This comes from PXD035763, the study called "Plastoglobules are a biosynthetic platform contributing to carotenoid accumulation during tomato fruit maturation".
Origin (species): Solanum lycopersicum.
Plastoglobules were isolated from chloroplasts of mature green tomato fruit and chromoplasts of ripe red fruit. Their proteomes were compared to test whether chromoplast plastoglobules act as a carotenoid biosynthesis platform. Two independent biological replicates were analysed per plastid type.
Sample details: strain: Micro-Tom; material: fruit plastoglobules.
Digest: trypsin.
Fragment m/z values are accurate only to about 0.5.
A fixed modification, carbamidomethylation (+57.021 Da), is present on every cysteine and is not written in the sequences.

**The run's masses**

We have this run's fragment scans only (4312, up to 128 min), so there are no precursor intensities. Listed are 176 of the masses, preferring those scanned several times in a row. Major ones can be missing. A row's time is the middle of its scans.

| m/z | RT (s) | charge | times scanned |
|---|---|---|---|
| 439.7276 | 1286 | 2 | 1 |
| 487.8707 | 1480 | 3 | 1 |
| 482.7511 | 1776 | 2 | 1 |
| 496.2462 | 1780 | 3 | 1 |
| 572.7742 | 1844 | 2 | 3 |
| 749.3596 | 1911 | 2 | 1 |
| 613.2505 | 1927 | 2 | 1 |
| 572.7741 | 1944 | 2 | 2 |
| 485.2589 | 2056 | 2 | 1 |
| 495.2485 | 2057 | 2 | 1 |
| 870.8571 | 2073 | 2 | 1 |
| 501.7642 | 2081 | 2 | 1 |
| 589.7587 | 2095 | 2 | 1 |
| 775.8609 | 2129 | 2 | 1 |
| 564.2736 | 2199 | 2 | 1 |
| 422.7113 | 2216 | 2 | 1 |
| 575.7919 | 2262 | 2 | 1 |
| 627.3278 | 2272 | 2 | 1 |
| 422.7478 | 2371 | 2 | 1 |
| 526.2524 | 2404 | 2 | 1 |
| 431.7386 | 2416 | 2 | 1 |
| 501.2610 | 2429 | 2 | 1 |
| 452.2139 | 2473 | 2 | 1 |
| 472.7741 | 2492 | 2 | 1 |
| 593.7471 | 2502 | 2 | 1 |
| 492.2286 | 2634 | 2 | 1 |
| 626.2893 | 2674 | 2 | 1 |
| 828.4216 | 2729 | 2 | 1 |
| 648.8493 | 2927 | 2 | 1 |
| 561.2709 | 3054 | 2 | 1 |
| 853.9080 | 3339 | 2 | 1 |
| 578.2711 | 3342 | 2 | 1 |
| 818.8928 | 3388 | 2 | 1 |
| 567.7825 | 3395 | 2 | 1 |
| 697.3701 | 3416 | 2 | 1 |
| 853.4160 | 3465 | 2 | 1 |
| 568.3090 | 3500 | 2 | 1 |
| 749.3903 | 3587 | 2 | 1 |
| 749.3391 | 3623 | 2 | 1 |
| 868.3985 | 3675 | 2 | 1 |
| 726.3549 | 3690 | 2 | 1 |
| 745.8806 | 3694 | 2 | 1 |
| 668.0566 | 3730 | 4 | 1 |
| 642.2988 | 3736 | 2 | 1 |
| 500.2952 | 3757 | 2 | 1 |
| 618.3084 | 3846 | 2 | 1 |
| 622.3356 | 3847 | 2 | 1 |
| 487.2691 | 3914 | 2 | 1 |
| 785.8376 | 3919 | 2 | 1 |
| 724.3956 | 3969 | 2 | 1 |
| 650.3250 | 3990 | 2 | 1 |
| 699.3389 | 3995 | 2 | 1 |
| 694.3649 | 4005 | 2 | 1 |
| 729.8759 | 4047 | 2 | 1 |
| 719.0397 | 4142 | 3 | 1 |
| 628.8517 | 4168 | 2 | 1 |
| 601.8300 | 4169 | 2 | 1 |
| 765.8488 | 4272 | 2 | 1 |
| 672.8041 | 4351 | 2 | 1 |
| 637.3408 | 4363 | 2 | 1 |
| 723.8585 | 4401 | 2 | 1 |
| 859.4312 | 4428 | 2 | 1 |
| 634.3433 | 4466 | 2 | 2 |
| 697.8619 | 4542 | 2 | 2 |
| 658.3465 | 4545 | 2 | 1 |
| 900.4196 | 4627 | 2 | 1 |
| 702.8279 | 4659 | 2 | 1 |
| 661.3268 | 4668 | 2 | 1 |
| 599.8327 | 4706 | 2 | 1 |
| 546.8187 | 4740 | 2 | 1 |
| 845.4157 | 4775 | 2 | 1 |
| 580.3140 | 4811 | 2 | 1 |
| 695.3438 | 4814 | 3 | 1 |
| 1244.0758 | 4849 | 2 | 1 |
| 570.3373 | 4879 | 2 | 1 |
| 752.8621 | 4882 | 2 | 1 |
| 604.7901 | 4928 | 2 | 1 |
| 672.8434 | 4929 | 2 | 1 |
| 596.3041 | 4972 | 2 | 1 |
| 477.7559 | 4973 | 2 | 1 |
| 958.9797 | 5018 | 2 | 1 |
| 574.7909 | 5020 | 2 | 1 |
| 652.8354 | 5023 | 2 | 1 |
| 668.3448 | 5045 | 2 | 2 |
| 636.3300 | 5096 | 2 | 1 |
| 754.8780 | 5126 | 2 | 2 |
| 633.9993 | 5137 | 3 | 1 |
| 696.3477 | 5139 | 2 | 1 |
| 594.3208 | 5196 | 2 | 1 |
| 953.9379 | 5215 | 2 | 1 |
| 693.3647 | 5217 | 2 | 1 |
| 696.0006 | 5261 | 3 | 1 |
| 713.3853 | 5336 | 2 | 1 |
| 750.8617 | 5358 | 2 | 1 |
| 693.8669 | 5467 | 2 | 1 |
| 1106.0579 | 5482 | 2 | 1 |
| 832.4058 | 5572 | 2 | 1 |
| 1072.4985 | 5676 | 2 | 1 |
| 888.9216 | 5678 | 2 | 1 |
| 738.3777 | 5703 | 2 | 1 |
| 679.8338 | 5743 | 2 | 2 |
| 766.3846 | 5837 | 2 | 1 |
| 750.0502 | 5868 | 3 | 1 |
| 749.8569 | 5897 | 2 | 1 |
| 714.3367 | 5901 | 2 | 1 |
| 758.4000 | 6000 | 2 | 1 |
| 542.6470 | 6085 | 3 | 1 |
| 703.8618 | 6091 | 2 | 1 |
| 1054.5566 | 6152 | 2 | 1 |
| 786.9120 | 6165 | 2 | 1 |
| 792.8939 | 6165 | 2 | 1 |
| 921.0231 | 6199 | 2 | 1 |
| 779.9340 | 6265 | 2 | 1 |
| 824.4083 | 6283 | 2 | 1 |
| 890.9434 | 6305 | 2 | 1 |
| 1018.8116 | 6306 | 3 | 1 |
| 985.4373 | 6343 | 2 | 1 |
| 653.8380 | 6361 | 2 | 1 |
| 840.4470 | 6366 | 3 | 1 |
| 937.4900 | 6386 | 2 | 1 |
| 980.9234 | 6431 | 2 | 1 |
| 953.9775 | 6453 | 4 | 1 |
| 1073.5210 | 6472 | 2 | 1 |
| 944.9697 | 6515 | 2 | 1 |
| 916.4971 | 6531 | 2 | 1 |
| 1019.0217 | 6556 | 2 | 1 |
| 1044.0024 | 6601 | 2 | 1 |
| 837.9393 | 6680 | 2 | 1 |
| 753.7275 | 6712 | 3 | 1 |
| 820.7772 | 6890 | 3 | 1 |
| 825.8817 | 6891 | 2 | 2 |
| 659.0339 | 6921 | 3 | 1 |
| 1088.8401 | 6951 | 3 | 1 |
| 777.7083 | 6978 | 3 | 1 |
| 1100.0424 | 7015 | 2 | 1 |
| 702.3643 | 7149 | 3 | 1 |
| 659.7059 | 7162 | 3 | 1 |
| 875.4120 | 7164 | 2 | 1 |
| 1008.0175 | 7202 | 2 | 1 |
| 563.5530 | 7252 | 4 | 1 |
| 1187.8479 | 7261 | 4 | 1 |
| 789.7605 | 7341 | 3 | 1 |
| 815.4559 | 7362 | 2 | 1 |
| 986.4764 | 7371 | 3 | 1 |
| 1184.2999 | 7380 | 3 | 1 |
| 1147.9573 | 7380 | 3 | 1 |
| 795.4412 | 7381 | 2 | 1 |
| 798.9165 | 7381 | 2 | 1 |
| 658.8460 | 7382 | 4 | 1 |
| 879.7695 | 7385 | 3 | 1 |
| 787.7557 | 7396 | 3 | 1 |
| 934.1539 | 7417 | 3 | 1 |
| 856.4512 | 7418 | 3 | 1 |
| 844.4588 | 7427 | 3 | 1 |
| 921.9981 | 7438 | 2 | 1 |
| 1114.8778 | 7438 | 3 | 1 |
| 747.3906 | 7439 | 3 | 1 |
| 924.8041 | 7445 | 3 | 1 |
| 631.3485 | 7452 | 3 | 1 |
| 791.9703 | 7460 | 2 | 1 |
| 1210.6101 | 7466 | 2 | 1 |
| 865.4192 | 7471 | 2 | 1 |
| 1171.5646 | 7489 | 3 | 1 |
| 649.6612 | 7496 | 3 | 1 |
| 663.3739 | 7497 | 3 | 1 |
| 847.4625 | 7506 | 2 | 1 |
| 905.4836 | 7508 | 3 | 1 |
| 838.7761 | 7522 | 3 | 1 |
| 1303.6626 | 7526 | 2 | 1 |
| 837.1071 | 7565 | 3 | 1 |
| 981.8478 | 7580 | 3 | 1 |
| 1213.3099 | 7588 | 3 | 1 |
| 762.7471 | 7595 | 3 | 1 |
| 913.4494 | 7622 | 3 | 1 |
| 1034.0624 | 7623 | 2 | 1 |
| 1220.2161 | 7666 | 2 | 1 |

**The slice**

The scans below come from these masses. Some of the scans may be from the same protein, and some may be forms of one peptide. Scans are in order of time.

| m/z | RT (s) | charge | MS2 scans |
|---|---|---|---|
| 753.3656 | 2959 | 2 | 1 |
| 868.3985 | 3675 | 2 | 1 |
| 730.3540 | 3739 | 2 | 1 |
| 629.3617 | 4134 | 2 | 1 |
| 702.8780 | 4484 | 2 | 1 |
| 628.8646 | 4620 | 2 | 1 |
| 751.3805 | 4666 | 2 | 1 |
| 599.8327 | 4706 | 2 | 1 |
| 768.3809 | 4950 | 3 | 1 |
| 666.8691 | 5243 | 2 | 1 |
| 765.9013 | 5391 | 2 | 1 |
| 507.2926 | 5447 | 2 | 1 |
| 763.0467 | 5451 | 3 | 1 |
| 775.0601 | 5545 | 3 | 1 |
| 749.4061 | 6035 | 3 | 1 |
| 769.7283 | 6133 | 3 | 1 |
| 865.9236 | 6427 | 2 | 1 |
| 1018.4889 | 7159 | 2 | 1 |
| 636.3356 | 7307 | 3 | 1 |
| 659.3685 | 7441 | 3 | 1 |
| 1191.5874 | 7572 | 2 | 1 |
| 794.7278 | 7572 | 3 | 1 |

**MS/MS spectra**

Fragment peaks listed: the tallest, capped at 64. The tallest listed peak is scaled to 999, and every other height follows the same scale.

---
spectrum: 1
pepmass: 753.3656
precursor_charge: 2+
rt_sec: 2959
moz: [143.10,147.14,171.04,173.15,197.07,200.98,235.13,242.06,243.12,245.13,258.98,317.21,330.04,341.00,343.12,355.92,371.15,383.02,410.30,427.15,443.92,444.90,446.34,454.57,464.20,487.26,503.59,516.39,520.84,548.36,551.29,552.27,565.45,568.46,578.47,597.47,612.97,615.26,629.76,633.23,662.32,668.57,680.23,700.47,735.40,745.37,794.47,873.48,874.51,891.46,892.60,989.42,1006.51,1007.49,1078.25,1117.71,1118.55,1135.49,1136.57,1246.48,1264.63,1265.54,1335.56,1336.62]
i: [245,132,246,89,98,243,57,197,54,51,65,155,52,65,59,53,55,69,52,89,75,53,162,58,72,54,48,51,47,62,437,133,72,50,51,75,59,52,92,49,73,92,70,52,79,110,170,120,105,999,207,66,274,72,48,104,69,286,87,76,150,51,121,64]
Ions assigned: y1 at 147.14, y3 at 317.21, y5 at 551.29, y7 at 794.47, y8 at 891.46, y8^2 at 446.34, y9 at 1006.51, y10 at 1135.49, y10^2 at 568.46, y11 at 1264.63, y12 at 1335.56, y12^2 at 668.57, b2 at 171.04, b3 at 242.06, b4 at 371.15, b6 at 615.26, b12 at 1246.48, y6-H2O at 662.32, y8-H2O at 873.48, y9-NH3 at 989.42, a2 at 143.10, a4 at 343.12, y5 13C at 552.27, y8 13C at 892.60, y9 13C at 1007.49, y10 13C at 1136.57, y11 13C at 1265.54, y12 13C at 1336.62
Sequences that fit:
1. GLAEEDPNEPHGLK - 99%

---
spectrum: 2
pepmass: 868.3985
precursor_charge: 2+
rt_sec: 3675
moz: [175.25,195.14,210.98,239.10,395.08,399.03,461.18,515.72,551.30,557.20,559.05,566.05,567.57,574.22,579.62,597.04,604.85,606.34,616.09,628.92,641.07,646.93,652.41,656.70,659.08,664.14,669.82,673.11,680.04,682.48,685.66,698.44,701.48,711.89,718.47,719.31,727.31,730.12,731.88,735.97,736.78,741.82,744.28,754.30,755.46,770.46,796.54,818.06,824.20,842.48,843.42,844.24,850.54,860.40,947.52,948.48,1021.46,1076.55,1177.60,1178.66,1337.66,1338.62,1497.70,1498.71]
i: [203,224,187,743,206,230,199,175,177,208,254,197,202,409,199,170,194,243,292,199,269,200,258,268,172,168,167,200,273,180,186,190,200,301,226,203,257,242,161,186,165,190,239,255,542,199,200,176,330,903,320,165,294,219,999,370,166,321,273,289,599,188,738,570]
Ions assigned: y1 at 175.25, y4 at 461.18, y5 at 574.22, y7 at 850.54, y8 at 947.52, y9 at 1076.55, y10 at 1177.60, y11 at 1337.66, y12 at 1497.70, y13^2 at 818.06, b2 at 239.10, b3 at 399.03, b4 at 559.05, y5-NH3 at 557.20, a2 at 210.98, y8 13C at 948.48, y11 13C at 1338.62, y12 13C at 1498.71
Sequences that fit:
1. THCCTEPYIIATNR - 99%

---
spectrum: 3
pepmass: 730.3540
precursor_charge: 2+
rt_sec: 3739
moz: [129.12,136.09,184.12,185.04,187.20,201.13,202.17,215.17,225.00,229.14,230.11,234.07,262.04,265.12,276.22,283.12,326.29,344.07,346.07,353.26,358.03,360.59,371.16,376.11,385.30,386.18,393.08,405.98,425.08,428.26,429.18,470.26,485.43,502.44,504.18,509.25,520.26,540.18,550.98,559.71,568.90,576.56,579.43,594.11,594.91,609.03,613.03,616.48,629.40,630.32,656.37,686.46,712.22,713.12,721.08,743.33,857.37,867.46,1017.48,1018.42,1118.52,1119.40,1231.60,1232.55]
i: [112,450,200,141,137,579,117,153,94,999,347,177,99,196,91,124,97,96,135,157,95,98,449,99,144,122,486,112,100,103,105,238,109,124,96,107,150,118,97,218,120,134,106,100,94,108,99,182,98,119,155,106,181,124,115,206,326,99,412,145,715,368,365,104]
Ions assigned: y2 at 234.07, y3 at 371.16, y4 at 470.26, y5 at 656.37, y6 at 743.33, y7 at 857.37, y7^2 at 429.18, y8 at 1017.48, y8^2 at 509.25, y9 at 1118.52, y9^2 at 559.71, y10 at 1231.60, y10^2 at 616.48, b2 at 229.14, y1-H2O at 129.12, a2 at 201.13, y8 13C at 1018.42, y9 13C at 1119.40, y10 13C at 1232.55
Sequences that fit:
1. VEITCNSWVHSK - 99%

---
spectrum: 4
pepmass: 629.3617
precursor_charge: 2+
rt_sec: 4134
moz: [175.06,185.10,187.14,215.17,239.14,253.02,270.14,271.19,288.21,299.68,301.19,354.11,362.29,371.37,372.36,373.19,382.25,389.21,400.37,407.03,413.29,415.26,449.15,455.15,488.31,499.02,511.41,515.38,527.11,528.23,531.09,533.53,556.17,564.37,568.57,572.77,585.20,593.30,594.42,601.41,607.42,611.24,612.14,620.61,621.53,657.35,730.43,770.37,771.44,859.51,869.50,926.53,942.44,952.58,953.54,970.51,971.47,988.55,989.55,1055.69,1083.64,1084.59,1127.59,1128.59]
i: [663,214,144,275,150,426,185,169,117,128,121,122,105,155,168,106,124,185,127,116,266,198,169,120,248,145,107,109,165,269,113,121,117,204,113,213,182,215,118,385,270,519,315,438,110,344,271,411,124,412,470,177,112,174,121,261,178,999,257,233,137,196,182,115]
Ions assigned: y1 at 175.06, y2 at 288.21, y3 at 389.21, y4 at 488.31, y5 at 601.41, y5^2 at 301.19, y6 at 730.43, y7 at 859.51, y8 at 988.55, y9^2 at 572.77, b2 at 270.14, b4 at 528.23, b5 at 657.35, b6 at 770.37, b7 at 869.50, b8 at 970.51, b9 at 1083.64, y9-NH3 at 1127.59, b3-NH3 at 382.25, b8-H2O at 952.58, parent-H2O^2 at 620.61, b6 13C at 771.44, b8-H2O 13C at 953.54, y8 13C at 989.55, y9-NH3 13C at 1128.59
Sequences that fit:
1. LREEELVTLR - 99%

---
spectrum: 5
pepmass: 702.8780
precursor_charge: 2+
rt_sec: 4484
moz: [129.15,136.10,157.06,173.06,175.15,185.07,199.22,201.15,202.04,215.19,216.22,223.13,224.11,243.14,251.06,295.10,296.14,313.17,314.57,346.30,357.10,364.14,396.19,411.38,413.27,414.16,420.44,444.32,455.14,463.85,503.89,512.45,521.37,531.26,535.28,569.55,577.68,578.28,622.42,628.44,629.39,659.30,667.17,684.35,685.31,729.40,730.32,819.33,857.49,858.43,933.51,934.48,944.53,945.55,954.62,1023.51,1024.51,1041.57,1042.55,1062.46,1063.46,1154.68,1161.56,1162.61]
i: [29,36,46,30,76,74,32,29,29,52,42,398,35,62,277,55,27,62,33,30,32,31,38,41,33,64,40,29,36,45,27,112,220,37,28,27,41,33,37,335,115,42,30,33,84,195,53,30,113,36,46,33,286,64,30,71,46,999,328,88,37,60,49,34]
Ions assigned: y1 at 175.15, y4 at 444.32, y6 at 628.44, y7 at 729.40, y8 at 857.49, y9 at 944.53, y10 at 1041.57, y10^2 at 521.37, y11 at 1154.68, b2 at 251.06, b3 at 364.14, y1-H2O at 157.06, y10-H2O at 1023.51, y10-H2O^2 at 512.45, b3-H2O at 346.30, a2 at 223.13, a9 at 933.51, immonium Y at 136.10, y6 13C at 629.39, y7 13C at 730.32, y8 13C at 858.43, y9 13C at 945.55, y10 13C at 1042.55
Sequences that fit:
1. SYLPSQTPSGVIR - 99%

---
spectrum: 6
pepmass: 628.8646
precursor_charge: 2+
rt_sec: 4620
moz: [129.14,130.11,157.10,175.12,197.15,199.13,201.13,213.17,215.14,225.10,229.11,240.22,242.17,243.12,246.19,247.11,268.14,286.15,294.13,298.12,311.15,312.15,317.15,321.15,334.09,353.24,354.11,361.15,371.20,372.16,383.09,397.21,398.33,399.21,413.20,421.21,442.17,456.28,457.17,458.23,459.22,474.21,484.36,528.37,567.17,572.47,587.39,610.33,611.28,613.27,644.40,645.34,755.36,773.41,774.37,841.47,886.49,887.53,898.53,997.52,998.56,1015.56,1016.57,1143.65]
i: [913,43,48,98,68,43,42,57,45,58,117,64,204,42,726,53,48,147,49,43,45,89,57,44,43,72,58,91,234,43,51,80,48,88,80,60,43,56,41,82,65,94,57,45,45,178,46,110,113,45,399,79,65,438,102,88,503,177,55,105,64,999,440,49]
Ions assigned: y1 at 175.12, y2 at 246.19, y3 at 361.15, y4 at 474.21, y5 at 587.39, y5^2 at 294.13, y6 at 644.40, y7 at 773.41, y8 at 886.49, y9 at 1015.56, y10 at 1143.65, y10^2 at 572.47, b2 at 242.17, b3 at 371.20, b4 at 484.36, b5 at 613.27, y1-H2O at 157.10, y2-NH3 at 229.11, y7-H2O at 755.36, y9-H2O at 997.52, b2-NH3 at 225.10, b3-H2O at 353.24, b3 13C at 372.16, y6 13C at 645.34, y7 13C at 774.37, y8 13C at 887.53, y9 13C at 1016.57
Sequences that fit:
1. LKELEGIIDAR - 99%

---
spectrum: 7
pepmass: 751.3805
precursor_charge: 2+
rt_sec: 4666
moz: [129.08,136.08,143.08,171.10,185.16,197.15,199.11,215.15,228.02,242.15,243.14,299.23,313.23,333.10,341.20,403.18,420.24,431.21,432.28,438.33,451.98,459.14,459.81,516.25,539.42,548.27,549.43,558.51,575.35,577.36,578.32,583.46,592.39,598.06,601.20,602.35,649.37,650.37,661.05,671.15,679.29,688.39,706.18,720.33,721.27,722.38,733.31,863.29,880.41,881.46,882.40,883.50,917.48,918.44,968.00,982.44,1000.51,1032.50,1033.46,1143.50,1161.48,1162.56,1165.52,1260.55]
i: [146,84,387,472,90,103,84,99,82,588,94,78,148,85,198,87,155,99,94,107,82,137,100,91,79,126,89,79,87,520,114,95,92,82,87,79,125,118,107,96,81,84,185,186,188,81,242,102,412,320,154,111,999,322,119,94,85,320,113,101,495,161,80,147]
Ions assigned: y5 at 577.36, y8 at 917.48, y8^2 at 459.14, y9 at 1032.50, y10 at 1161.48, y11 at 1260.55, b2 at 171.10, b3 at 242.15, b4 at 341.20, y1-H2O at 129.08, y3-H2O at 299.23, y6-H2O at 688.39, y10-H2O at 1143.50, a2 at 143.08, a4 at 313.23, immonium Y at 136.08, y5 13C at 578.32, y8 13C at 918.44, y9 13C at 1033.46, y10 13C at 1162.56
Sequences that fit:
1. GLAVEDPNEPYGLK - 99%

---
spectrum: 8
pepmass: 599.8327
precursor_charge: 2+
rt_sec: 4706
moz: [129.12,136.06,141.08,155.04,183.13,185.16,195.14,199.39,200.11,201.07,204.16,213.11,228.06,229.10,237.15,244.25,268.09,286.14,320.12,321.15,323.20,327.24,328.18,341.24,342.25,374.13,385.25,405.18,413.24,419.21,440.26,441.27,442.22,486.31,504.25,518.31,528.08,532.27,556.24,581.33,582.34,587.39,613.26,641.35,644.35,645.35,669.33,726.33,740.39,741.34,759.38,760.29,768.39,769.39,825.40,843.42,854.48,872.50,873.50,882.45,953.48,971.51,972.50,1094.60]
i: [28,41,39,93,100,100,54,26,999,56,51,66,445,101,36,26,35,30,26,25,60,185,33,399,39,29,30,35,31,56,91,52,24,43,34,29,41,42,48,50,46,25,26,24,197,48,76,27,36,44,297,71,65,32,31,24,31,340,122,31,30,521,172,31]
Ions assigned: y2 at 204.16, y3 at 341.24, y5 at 587.39, y6 at 644.35, y8 at 872.50, y9 at 971.51, y9^2 at 486.31, b2 at 228.06, b3 at 327.24, y1-H2O at 129.12, y8-H2O at 854.48, y9-H2O at 953.48, a2 at 200.11, y4 or b4 at 440.26, y7 or b7 at 759.38, y6 13C at 645.35, y8 13C at 873.50, y9 13C at 972.50
Sequences that fit:
1. NIVIDGFVHGK - 99%

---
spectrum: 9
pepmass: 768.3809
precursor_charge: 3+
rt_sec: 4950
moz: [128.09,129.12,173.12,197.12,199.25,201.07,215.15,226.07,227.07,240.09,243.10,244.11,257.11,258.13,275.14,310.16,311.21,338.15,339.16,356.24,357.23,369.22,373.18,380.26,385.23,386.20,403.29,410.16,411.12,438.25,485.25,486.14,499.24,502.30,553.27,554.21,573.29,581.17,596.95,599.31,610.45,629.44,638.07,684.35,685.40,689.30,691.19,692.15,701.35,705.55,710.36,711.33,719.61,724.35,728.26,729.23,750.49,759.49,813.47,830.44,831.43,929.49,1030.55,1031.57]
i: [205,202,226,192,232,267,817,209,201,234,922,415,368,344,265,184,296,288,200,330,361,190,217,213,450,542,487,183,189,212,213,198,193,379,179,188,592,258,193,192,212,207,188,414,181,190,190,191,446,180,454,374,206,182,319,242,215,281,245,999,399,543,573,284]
Ions assigned: y2 at 275.14, y3 at 403.29, y4 at 502.30, y5 at 573.29, y6 at 701.35, y7 at 830.44, y8 at 929.49, y9 at 1030.55, b2 at 243.10, b3 at 356.24, b4 at 485.25, b5 at 599.31, b6 at 728.26, y2-H2O at 257.11, y3-H2O at 385.23, y3-NH3 at 386.20, b6-H2O at 710.36, a2 at 215.15, a7 or y7-NH3 at 813.47, y7 13C at 831.43, y9 13C at 1031.57
Sequences that fit:
1. ELIENEIGNNM[+15.9949]TVEQAVQQK - 99%

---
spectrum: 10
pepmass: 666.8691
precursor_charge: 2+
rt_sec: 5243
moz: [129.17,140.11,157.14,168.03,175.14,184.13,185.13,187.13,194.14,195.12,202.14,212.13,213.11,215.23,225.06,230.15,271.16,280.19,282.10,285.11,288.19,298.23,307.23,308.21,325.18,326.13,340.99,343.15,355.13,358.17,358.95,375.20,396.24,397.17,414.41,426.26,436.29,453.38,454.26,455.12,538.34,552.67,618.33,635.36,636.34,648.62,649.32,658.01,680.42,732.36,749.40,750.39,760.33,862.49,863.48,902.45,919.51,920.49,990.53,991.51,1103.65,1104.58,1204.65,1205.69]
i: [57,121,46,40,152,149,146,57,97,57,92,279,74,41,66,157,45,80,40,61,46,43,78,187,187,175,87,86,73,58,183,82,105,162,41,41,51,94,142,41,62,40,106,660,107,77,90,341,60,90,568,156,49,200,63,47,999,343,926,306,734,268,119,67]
Ions assigned: y1 at 175.14, y2 at 288.19, y3 at 375.20, y4 at 538.34, y5 at 635.36, y6 at 749.40, y7 at 862.49, y8 at 919.51, y9 at 990.53, y10 at 1103.65, y11 at 1204.65, b2 at 230.15, b3 at 343.15, y1-H2O at 157.14, y2-NH3 at 271.16, y3-NH3 at 358.17, y5-NH3 at 618.33, y6-NH3 at 732.36, y8-NH3 at 902.45, b2-H2O at 212.13, b3-H2O at 325.18, b4-H2O at 396.24, b4-NH3 at 397.17, b5-H2O at 453.38, b5-NH3 at 454.26, b7-H2O at 680.42, a2 at 202.14, parent-H2O^2 at 658.01, b5-NH3 13C at 455.12, y5 13C at 636.34, y6 13C at 750.39, y7 13C at 863.48, y8 13C at 920.49, y9 13C at 991.51, y10 13C at 1104.58, y11 13C at 1205.69
Sequences that fit:
1. QTLAGLNPYSIR - 99%

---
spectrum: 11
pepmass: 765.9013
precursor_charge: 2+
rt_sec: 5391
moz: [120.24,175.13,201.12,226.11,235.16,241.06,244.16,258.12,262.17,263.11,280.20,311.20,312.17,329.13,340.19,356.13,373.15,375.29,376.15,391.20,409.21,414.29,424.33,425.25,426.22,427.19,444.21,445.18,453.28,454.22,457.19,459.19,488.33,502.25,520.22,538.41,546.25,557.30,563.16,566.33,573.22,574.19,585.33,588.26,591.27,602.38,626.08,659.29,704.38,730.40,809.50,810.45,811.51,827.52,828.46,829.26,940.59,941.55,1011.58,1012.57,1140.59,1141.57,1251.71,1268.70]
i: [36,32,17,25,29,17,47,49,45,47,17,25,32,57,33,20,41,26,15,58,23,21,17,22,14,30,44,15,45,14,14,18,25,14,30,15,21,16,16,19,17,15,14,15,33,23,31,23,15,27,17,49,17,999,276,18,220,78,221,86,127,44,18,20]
Ions assigned: y1 at 175.13, y2 at 262.17, y3 at 375.29, y4 at 488.33, y5 at 602.38, y6 at 730.40, y7 at 827.52, y7^2 at 414.29, y8 at 940.59, y9 at 1011.58, y10 at 1140.59, y11 at 1268.70, b2 at 263.11, b3 at 391.20, b4 at 520.22, b5 at 591.27, b6 at 704.38, y2-H2O at 244.16, y7-NH3 at 810.45, b3-H2O at 373.15, b4-H2O at 502.25, a2 at 235.16, y7-NH3 13C at 811.51, y7 13C at 828.46, y8 13C at 941.55, y9 13C at 1012.57, y10 13C at 1141.57
Sequences that fit:
1. FDQEALPQNLISR - 99%

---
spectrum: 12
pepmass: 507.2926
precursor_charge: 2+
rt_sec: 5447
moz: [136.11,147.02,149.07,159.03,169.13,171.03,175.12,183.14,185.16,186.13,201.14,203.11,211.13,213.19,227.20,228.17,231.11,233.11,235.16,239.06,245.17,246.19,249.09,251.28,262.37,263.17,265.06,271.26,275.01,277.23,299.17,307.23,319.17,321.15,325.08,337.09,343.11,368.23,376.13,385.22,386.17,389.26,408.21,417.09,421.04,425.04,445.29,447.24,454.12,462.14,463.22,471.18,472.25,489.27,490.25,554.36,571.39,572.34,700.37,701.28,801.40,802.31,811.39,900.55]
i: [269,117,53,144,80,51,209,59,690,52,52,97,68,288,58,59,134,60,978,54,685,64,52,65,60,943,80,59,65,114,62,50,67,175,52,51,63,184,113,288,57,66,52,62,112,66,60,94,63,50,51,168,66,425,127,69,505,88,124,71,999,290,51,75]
Ions assigned: y1 at 175.12, y3 at 385.22, y4 at 571.39, y5 at 700.37, y6 at 801.40, y7 at 900.55, b2 at 213.19, y2-NH3 at 271.26, y3-NH3 at 368.23, y4-NH3 at 554.36, a2 at 185.16, immonium W at 159.03, y3 13C at 386.17, y4 13C at 572.34, y5 13C at 701.28, y6 13C at 802.31
Sequences that fit:
1. LVTEWPLR - 99%

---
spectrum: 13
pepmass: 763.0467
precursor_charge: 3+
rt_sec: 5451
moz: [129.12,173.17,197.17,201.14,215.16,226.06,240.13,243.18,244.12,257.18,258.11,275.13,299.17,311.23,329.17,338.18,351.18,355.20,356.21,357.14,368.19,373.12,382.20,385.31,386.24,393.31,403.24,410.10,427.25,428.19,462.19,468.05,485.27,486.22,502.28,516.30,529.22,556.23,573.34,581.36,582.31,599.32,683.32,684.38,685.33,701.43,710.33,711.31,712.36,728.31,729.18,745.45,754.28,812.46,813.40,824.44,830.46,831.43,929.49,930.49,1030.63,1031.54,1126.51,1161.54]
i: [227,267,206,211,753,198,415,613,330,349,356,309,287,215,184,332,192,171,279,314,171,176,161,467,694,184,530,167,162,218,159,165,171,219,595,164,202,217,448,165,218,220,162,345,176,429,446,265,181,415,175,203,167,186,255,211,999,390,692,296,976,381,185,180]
Compared with scan 9, the neutral mass is about 16.00 Da lighter. Recurring here: scan 9's y2, y3, y4, y5, y6, y7, y8 and y9.
Ions assigned: y2 at 275.13, y3 at 403.24, y4 at 502.28, y5 at 573.34, y6 at 701.43, y6^2 at 351.18, y7 at 830.46, y8 at 929.49, y9 at 1030.63, y10 at 1161.54, b2 at 243.18, b3 at 356.21, b4 at 485.27, b5 at 599.32, b6 at 728.31, b10 at 1126.51, y1-H2O at 129.12, y2-H2O at 257.18, y2-NH3 at 258.11, y3-H2O at 385.31, y3-NH3 at 386.24, y6-H2O at 683.32, y6-NH3 at 684.38, y7-H2O at 812.46, b3-H2O at 338.18, b5-NH3 at 582.31, b6-H2O at 710.33, b7-NH3 at 824.44, a2 at 215.16, y10^2 or b5-H2O at 581.36, y7-NH3 or a7 at 813.40, y6-NH3 13C at 685.33, b6 13C at 729.18, y7 13C at 831.43, y8 13C at 930.49, y9 13C at 1031.54
Sequences that fit:
1. ELIENEIGNNMTVEQAVQQK - 99%

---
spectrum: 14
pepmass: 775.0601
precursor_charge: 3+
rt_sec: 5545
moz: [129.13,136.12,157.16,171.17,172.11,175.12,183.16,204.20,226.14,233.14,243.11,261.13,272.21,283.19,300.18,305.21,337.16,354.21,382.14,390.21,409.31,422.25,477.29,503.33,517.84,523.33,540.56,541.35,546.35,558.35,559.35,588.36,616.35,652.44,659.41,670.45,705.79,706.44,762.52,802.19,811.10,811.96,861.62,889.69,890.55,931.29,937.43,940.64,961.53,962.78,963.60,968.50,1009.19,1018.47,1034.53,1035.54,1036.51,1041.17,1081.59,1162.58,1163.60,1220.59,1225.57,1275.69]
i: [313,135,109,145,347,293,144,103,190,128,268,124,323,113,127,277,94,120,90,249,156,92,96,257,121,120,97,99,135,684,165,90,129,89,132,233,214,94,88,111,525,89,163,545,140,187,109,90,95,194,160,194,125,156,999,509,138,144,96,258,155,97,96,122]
Ions assigned: y2 at 204.20, y3 at 305.21, y6 at 558.35, y9 at 937.43, y10 at 1034.53, y10^2 at 517.84, y11 at 1162.58, y12 at 1275.69, y16^2 at 889.69, y19^2 at 1041.17, b2 at 172.11, b3 at 243.11, b4 at 300.18, b6 at 546.35, y1-H2O at 129.13, y6-NH3 at 541.35, b3-NH3 at 226.14, b5-NH3 at 382.14, immonium Y at 136.12, y6 13C at 559.35, y10 13C at 1035.54, y11 13C at 1163.60
Sequences that fit:
1. NGAGVM[+15.9949]PYELLKPYSEPGVTGK - 99%

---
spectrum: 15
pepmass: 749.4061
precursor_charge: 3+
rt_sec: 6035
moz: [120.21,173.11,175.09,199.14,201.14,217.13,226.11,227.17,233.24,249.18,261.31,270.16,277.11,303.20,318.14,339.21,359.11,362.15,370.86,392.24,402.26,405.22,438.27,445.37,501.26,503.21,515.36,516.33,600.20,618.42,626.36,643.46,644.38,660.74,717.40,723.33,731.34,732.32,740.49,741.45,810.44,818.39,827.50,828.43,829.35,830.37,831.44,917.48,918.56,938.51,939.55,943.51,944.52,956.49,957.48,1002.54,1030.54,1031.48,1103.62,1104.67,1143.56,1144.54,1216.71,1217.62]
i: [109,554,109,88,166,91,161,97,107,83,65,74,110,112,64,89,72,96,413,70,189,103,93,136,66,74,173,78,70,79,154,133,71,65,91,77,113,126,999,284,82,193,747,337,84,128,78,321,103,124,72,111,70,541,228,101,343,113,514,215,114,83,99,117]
Ions assigned: y1 at 175.09, y2 at 303.20, y3 at 402.26, y4 at 515.36, y5 at 643.46, y6 at 740.49, y6^2 at 370.86, y7 at 827.50, y8 at 956.49, y9 at 1103.62, y10 at 1216.71, b2 at 201.14, b8 at 818.39, b9 at 917.48, b10 at 1030.54, b11 at 1143.56, y5-NH3 at 626.36, y6-NH3 at 723.33, y7-NH3 at 810.44, y8-H2O at 938.51, b3-H2O at 270.16, b5-NH3 at 501.26, a2 at 173.11, immonium F at 120.21, y4 13C at 516.33, y5 13C at 644.38, y6 13C at 741.45, y7 13C at 828.43, b9 13C at 918.56, y8 13C at 957.48, b10 13C at 1031.48, y9 13C at 1104.67, b11 13C at 1144.54
Sequences that fit:
1. SISETGKDVLLFESPQLVQR - 99%

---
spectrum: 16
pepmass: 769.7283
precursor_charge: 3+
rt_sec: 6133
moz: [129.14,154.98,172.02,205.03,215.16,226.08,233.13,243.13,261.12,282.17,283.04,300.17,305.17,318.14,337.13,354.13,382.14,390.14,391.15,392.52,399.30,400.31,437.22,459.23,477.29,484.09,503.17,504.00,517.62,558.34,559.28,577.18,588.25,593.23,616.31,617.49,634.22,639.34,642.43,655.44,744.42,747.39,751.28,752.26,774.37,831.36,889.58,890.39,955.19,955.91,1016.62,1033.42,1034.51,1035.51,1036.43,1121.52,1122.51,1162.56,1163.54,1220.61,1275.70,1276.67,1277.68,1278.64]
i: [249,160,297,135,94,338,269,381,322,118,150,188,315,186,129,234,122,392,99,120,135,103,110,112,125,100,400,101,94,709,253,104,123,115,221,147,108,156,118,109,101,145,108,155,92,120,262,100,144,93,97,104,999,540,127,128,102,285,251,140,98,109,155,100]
Compared with scan 14, this peptide measures about 16.00 Da lighter. Recurring here: scan 14's b3, b4, y3, y6, y10, y11, y12 and y16^2.
Ions assigned: y3 at 305.17, y6 at 558.34, y8 at 774.37, y10 at 1034.51, y11 at 1162.56, y12 at 1275.70, y16^2 at 889.58, y17^2 at 955.19, b2 at 172.02, b3 at 243.13, b4 at 300.17, b5 at 399.30, y1-H2O at 129.14, b3-NH3 at 226.08, b4-H2O at 282.17, b5-NH3 at 382.14, a3 at 215.16, y6 13C at 559.28, y10 13C at 1035.51, y11 13C at 1163.54
Sequences that fit:
1. NGAGVMPYELLKPYSEPGVTGK - 99%

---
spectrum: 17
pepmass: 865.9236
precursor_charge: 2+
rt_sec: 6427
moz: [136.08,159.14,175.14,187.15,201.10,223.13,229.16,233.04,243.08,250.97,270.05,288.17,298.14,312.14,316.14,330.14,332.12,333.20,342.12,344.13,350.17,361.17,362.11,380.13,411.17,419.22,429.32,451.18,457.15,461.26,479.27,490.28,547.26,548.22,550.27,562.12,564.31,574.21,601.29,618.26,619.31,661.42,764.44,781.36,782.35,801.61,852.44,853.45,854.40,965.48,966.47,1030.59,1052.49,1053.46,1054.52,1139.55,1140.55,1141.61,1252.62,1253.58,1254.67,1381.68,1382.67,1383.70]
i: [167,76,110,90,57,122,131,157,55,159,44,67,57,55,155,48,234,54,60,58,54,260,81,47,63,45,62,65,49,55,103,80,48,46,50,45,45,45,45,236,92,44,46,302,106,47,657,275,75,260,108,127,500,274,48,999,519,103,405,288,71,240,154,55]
Ions assigned: y1 at 175.14, y2 at 361.17, y3 at 490.28, y5 at 618.26, y6 at 781.36, y7 at 852.44, y8 at 965.48, y9 at 1052.49, y10 at 1139.55, y11 at 1252.62, y12 at 1381.68, b2 at 250.97, b3 at 350.17, b4 at 479.27, y2-NH3 at 344.13, y5-NH3 at 601.29, y6-NH3 at 764.44, b2-H2O at 233.04, b3-H2O at 332.12, b4-H2O at 461.26, b5-H2O at 574.21, b6-H2O at 661.42, a2 at 223.13, a4 at 451.18, a5 at 564.31, immonium W at 159.14, y2 13C at 362.11, y5 13C at 619.31, y6 13C at 782.35, y7 13C at 853.45, y8 13C at 966.47, y9 13C at 1053.46, y10 13C at 1140.55, y11 13C at 1253.58, y12 13C at 1382.67
Sequences that fit:
1. YSVELSSIAYGAEWR - 99%

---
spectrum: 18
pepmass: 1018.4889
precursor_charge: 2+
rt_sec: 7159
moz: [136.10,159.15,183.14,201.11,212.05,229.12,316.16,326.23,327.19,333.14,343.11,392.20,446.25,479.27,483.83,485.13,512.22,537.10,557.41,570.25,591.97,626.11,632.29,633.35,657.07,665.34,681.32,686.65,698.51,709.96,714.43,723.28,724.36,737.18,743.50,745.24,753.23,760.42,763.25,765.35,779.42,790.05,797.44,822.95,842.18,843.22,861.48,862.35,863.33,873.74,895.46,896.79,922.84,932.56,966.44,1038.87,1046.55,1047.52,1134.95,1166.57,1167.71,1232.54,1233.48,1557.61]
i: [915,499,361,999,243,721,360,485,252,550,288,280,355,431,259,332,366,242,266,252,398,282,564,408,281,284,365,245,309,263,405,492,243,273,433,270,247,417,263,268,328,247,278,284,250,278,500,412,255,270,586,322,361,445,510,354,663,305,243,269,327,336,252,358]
Ions assigned: y2 at 333.14, y3 at 446.25, y4 at 632.29, y6 at 760.42, y7 at 861.48, y8 at 932.56, y9 at 1046.55, y10 at 1232.54, y13 at 1557.61, y13^2 at 779.42, y14^2 at 822.95, b2 at 229.12, b3 at 392.20, b4 at 479.27, b2-NH3 at 212.05, a2 at 201.11, immonium Y at 136.10, immonium W at 159.15, y9 13C at 1047.52, y10 13C at 1233.48
Sequences that fit:
1. EVYSPNNWNATGAWLWK - 99%

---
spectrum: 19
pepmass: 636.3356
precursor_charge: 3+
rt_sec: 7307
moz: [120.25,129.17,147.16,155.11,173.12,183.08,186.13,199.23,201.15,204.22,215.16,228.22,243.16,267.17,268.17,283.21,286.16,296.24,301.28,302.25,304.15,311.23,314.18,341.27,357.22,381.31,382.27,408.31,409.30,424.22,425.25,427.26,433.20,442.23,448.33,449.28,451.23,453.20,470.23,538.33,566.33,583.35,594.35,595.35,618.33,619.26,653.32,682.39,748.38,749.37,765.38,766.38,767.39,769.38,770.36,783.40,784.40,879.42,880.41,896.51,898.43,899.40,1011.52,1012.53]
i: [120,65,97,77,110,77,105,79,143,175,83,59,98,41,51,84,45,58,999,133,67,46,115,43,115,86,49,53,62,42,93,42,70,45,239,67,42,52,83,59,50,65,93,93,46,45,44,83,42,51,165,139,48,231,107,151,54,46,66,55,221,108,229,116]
Ions assigned: y1 at 147.16, y2 at 204.22, y3 at 301.28, y4 at 448.33, y6 at 682.39, y7 at 769.38, y8 at 898.43, y9 at 1011.52, b2 at 201.15, b3 at 314.18, b4 at 427.26, b8 at 783.40, b9 at 896.51, y1-H2O at 129.17, y2-H2O at 186.13, y3-H2O at 283.21, b2-H2O at 183.08, b3-H2O at 296.24, b4-H2O at 409.30, b6-H2O at 594.35, b8-H2O at 765.38, a2 at 173.12, a3 at 286.16, y4 13C at 449.28, y7 13C at 770.36, b8 13C at 784.40, y8 13C at 899.40, y9 13C at 1012.53
Sequences that fit:
1. EALINANGIIESSFFPGK - 99%

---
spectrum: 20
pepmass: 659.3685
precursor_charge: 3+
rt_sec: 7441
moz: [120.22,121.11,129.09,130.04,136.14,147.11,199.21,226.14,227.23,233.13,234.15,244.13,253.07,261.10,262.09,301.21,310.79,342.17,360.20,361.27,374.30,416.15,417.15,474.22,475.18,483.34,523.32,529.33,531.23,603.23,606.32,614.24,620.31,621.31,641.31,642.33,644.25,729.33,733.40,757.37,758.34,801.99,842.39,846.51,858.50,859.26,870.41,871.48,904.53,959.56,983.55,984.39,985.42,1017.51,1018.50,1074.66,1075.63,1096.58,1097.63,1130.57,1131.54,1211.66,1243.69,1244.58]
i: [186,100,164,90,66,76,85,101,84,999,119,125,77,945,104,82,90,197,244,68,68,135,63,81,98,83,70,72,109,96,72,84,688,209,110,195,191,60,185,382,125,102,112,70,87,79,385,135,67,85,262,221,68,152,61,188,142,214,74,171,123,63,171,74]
Ions assigned: y1 at 147.11, y3 at 360.20, y4 at 523.32, y5 at 620.31, y5^2 at 310.79, y6 at 733.40, y7 at 846.51, y8 at 959.56, y9 at 1074.66, y10 at 1211.66, y10^2 at 606.32, y13^2 at 801.99, b3 at 374.30, b8 at 1017.51, b9 at 1130.57, b10 at 1243.69, y1-H2O at 129.09, y3-H2O at 342.17, y5-NH3 at 603.23, a2 at 233.13, y2 or b2 at 261.10, b14^2 or y14^2 at 858.50, immonium Y at 136.14, y3 13C at 361.27, y5 13C at 621.31, b8 13C at 1018.50, y9 13C at 1075.63, b9 13C at 1131.54, b10 13C at 1244.58
Sequences that fit:
1. LFILDYHDLLLPYVNK - 99%

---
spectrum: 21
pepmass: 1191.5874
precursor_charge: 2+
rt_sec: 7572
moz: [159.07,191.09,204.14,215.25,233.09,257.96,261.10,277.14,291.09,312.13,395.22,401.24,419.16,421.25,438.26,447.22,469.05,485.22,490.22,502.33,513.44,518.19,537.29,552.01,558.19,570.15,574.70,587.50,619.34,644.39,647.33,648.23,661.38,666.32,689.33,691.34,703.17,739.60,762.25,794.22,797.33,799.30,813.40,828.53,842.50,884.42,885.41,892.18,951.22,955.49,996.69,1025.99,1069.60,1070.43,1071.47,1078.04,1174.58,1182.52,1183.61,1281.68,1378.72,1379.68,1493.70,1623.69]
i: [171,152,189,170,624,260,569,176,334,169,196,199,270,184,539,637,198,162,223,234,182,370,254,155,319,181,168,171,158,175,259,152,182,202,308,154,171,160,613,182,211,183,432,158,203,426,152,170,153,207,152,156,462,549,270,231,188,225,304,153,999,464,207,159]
Ions assigned: y2 at 204.14, y3 at 291.09, y4 at 438.26, y5 at 537.29, y6 at 666.32, y7 at 813.40, y8 at 884.42, y9 at 955.49, y10 at 1069.60, y12 at 1281.68, y13 at 1378.72, y14 at 1493.70, y19^2 at 1070.43, b5 at 689.33, y4-NH3 at 421.25, b4-H2O at 485.22, a2 at 215.25, a3 at 312.13, a5 at 661.38, immonium W at 159.07, y8 13C at 885.41, y13 13C at 1379.68
Sequences that fit:
1. IEPYWAEDPVINAAFEVFSGK - 99%

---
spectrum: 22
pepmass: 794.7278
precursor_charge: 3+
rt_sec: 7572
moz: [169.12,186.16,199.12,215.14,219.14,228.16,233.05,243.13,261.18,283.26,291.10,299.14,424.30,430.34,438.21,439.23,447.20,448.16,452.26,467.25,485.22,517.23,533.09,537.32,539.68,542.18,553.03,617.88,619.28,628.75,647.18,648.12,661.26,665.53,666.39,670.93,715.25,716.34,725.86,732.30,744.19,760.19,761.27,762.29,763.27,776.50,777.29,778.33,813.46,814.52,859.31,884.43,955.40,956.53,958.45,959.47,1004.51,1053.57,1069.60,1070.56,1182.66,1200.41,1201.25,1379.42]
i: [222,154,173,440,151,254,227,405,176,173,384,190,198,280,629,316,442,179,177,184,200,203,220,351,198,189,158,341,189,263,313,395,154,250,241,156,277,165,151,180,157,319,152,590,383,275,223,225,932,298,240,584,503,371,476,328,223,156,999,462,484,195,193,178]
Same neutral mass as scan 21, at another charge and at about the same time. Recurring here: that scan's y3, y4, y5, y7, y8, y9 and y10.
Ions assigned: y3 at 291.10, y4 at 438.21, y5 at 537.32, y7 at 813.46, y8 at 884.43, y9 at 955.40, y10 at 1069.60, y11 at 1182.66, b2 at 243.13, b6 at 760.19, b8 at 1004.51, b10 at 1200.41, b15^2 at 859.31, y2-H2O at 186.16, b4-H2O at 485.22, b14-H2O^2 at 776.50, a2 at 215.14, a5 at 661.26, a6 at 732.30, b6 13C at 761.27, y7 13C at 814.52, y9 13C at 956.53
Sequences that fit:
1. IEPYWAEDPVINAAFEVFSGK - 99%

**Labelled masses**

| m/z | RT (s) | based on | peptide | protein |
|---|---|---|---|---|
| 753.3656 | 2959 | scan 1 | GLAEEDPNEPHGLK | loxC |
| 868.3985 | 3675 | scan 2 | THCCTEPYIIATNR | loxC |
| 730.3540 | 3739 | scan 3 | VEITCNSWVHSK | loxC |
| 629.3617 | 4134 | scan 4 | LREEELVTLR | a variant or close relative of loxC |
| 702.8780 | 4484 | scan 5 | SYLPSQTPSGVIR | loxC |
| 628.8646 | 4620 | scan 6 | LKELEGIIDAR | loxC |
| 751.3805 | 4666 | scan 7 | GLAVEDPNEPYGLK | a variant or close relative of loxC |
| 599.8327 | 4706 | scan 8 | NIVIDGFVHGK | a variant or close relative of loxC |
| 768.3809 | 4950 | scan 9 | ELIENEIGNNM[+15.9949]TVEQAVQQK | loxC |
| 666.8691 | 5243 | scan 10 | QTLAGLNPYSIR | loxC |
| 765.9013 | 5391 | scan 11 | FDQEALPQNLISR | loxC |
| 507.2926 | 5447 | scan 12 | LVTEWPLR | loxC |
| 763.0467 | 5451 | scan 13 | ELIENEIGNNMTVEQAVQQK | loxC |
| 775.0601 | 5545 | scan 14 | NGAGVM[+15.9949]PYELLKPYSEPGVTGK | loxC |
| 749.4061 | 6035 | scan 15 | SISETGKDVLLFESPQLVQR | loxC |
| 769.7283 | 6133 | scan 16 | NGAGVMPYELLKPYSEPGVTGK | loxC |
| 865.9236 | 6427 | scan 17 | YSVELSSIAYGAEWR | loxC |
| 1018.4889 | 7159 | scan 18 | EVYSPNNWNATGAWLWK | loxC |
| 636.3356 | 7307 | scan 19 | EALINANGIIESSFFPGK | loxC |
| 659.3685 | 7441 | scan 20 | LFILDYHDLLLPYVNK | loxC |
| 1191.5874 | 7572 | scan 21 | IEPYWAEDPVINAAFEVFSGK | loxC |
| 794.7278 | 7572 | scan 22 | IEPYWAEDPVINAAFEVFSGK | loxC |

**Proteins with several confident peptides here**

- Scans 1, 2, 3, 4, 5, 6, 7, 8, 9, 10, 11, 12, 13, 14, 15, 16, 17, 18, 19, 20, 21 and 22: 19 peptides of Lipoxygenase (loxC, Q96573) or of its close relatives.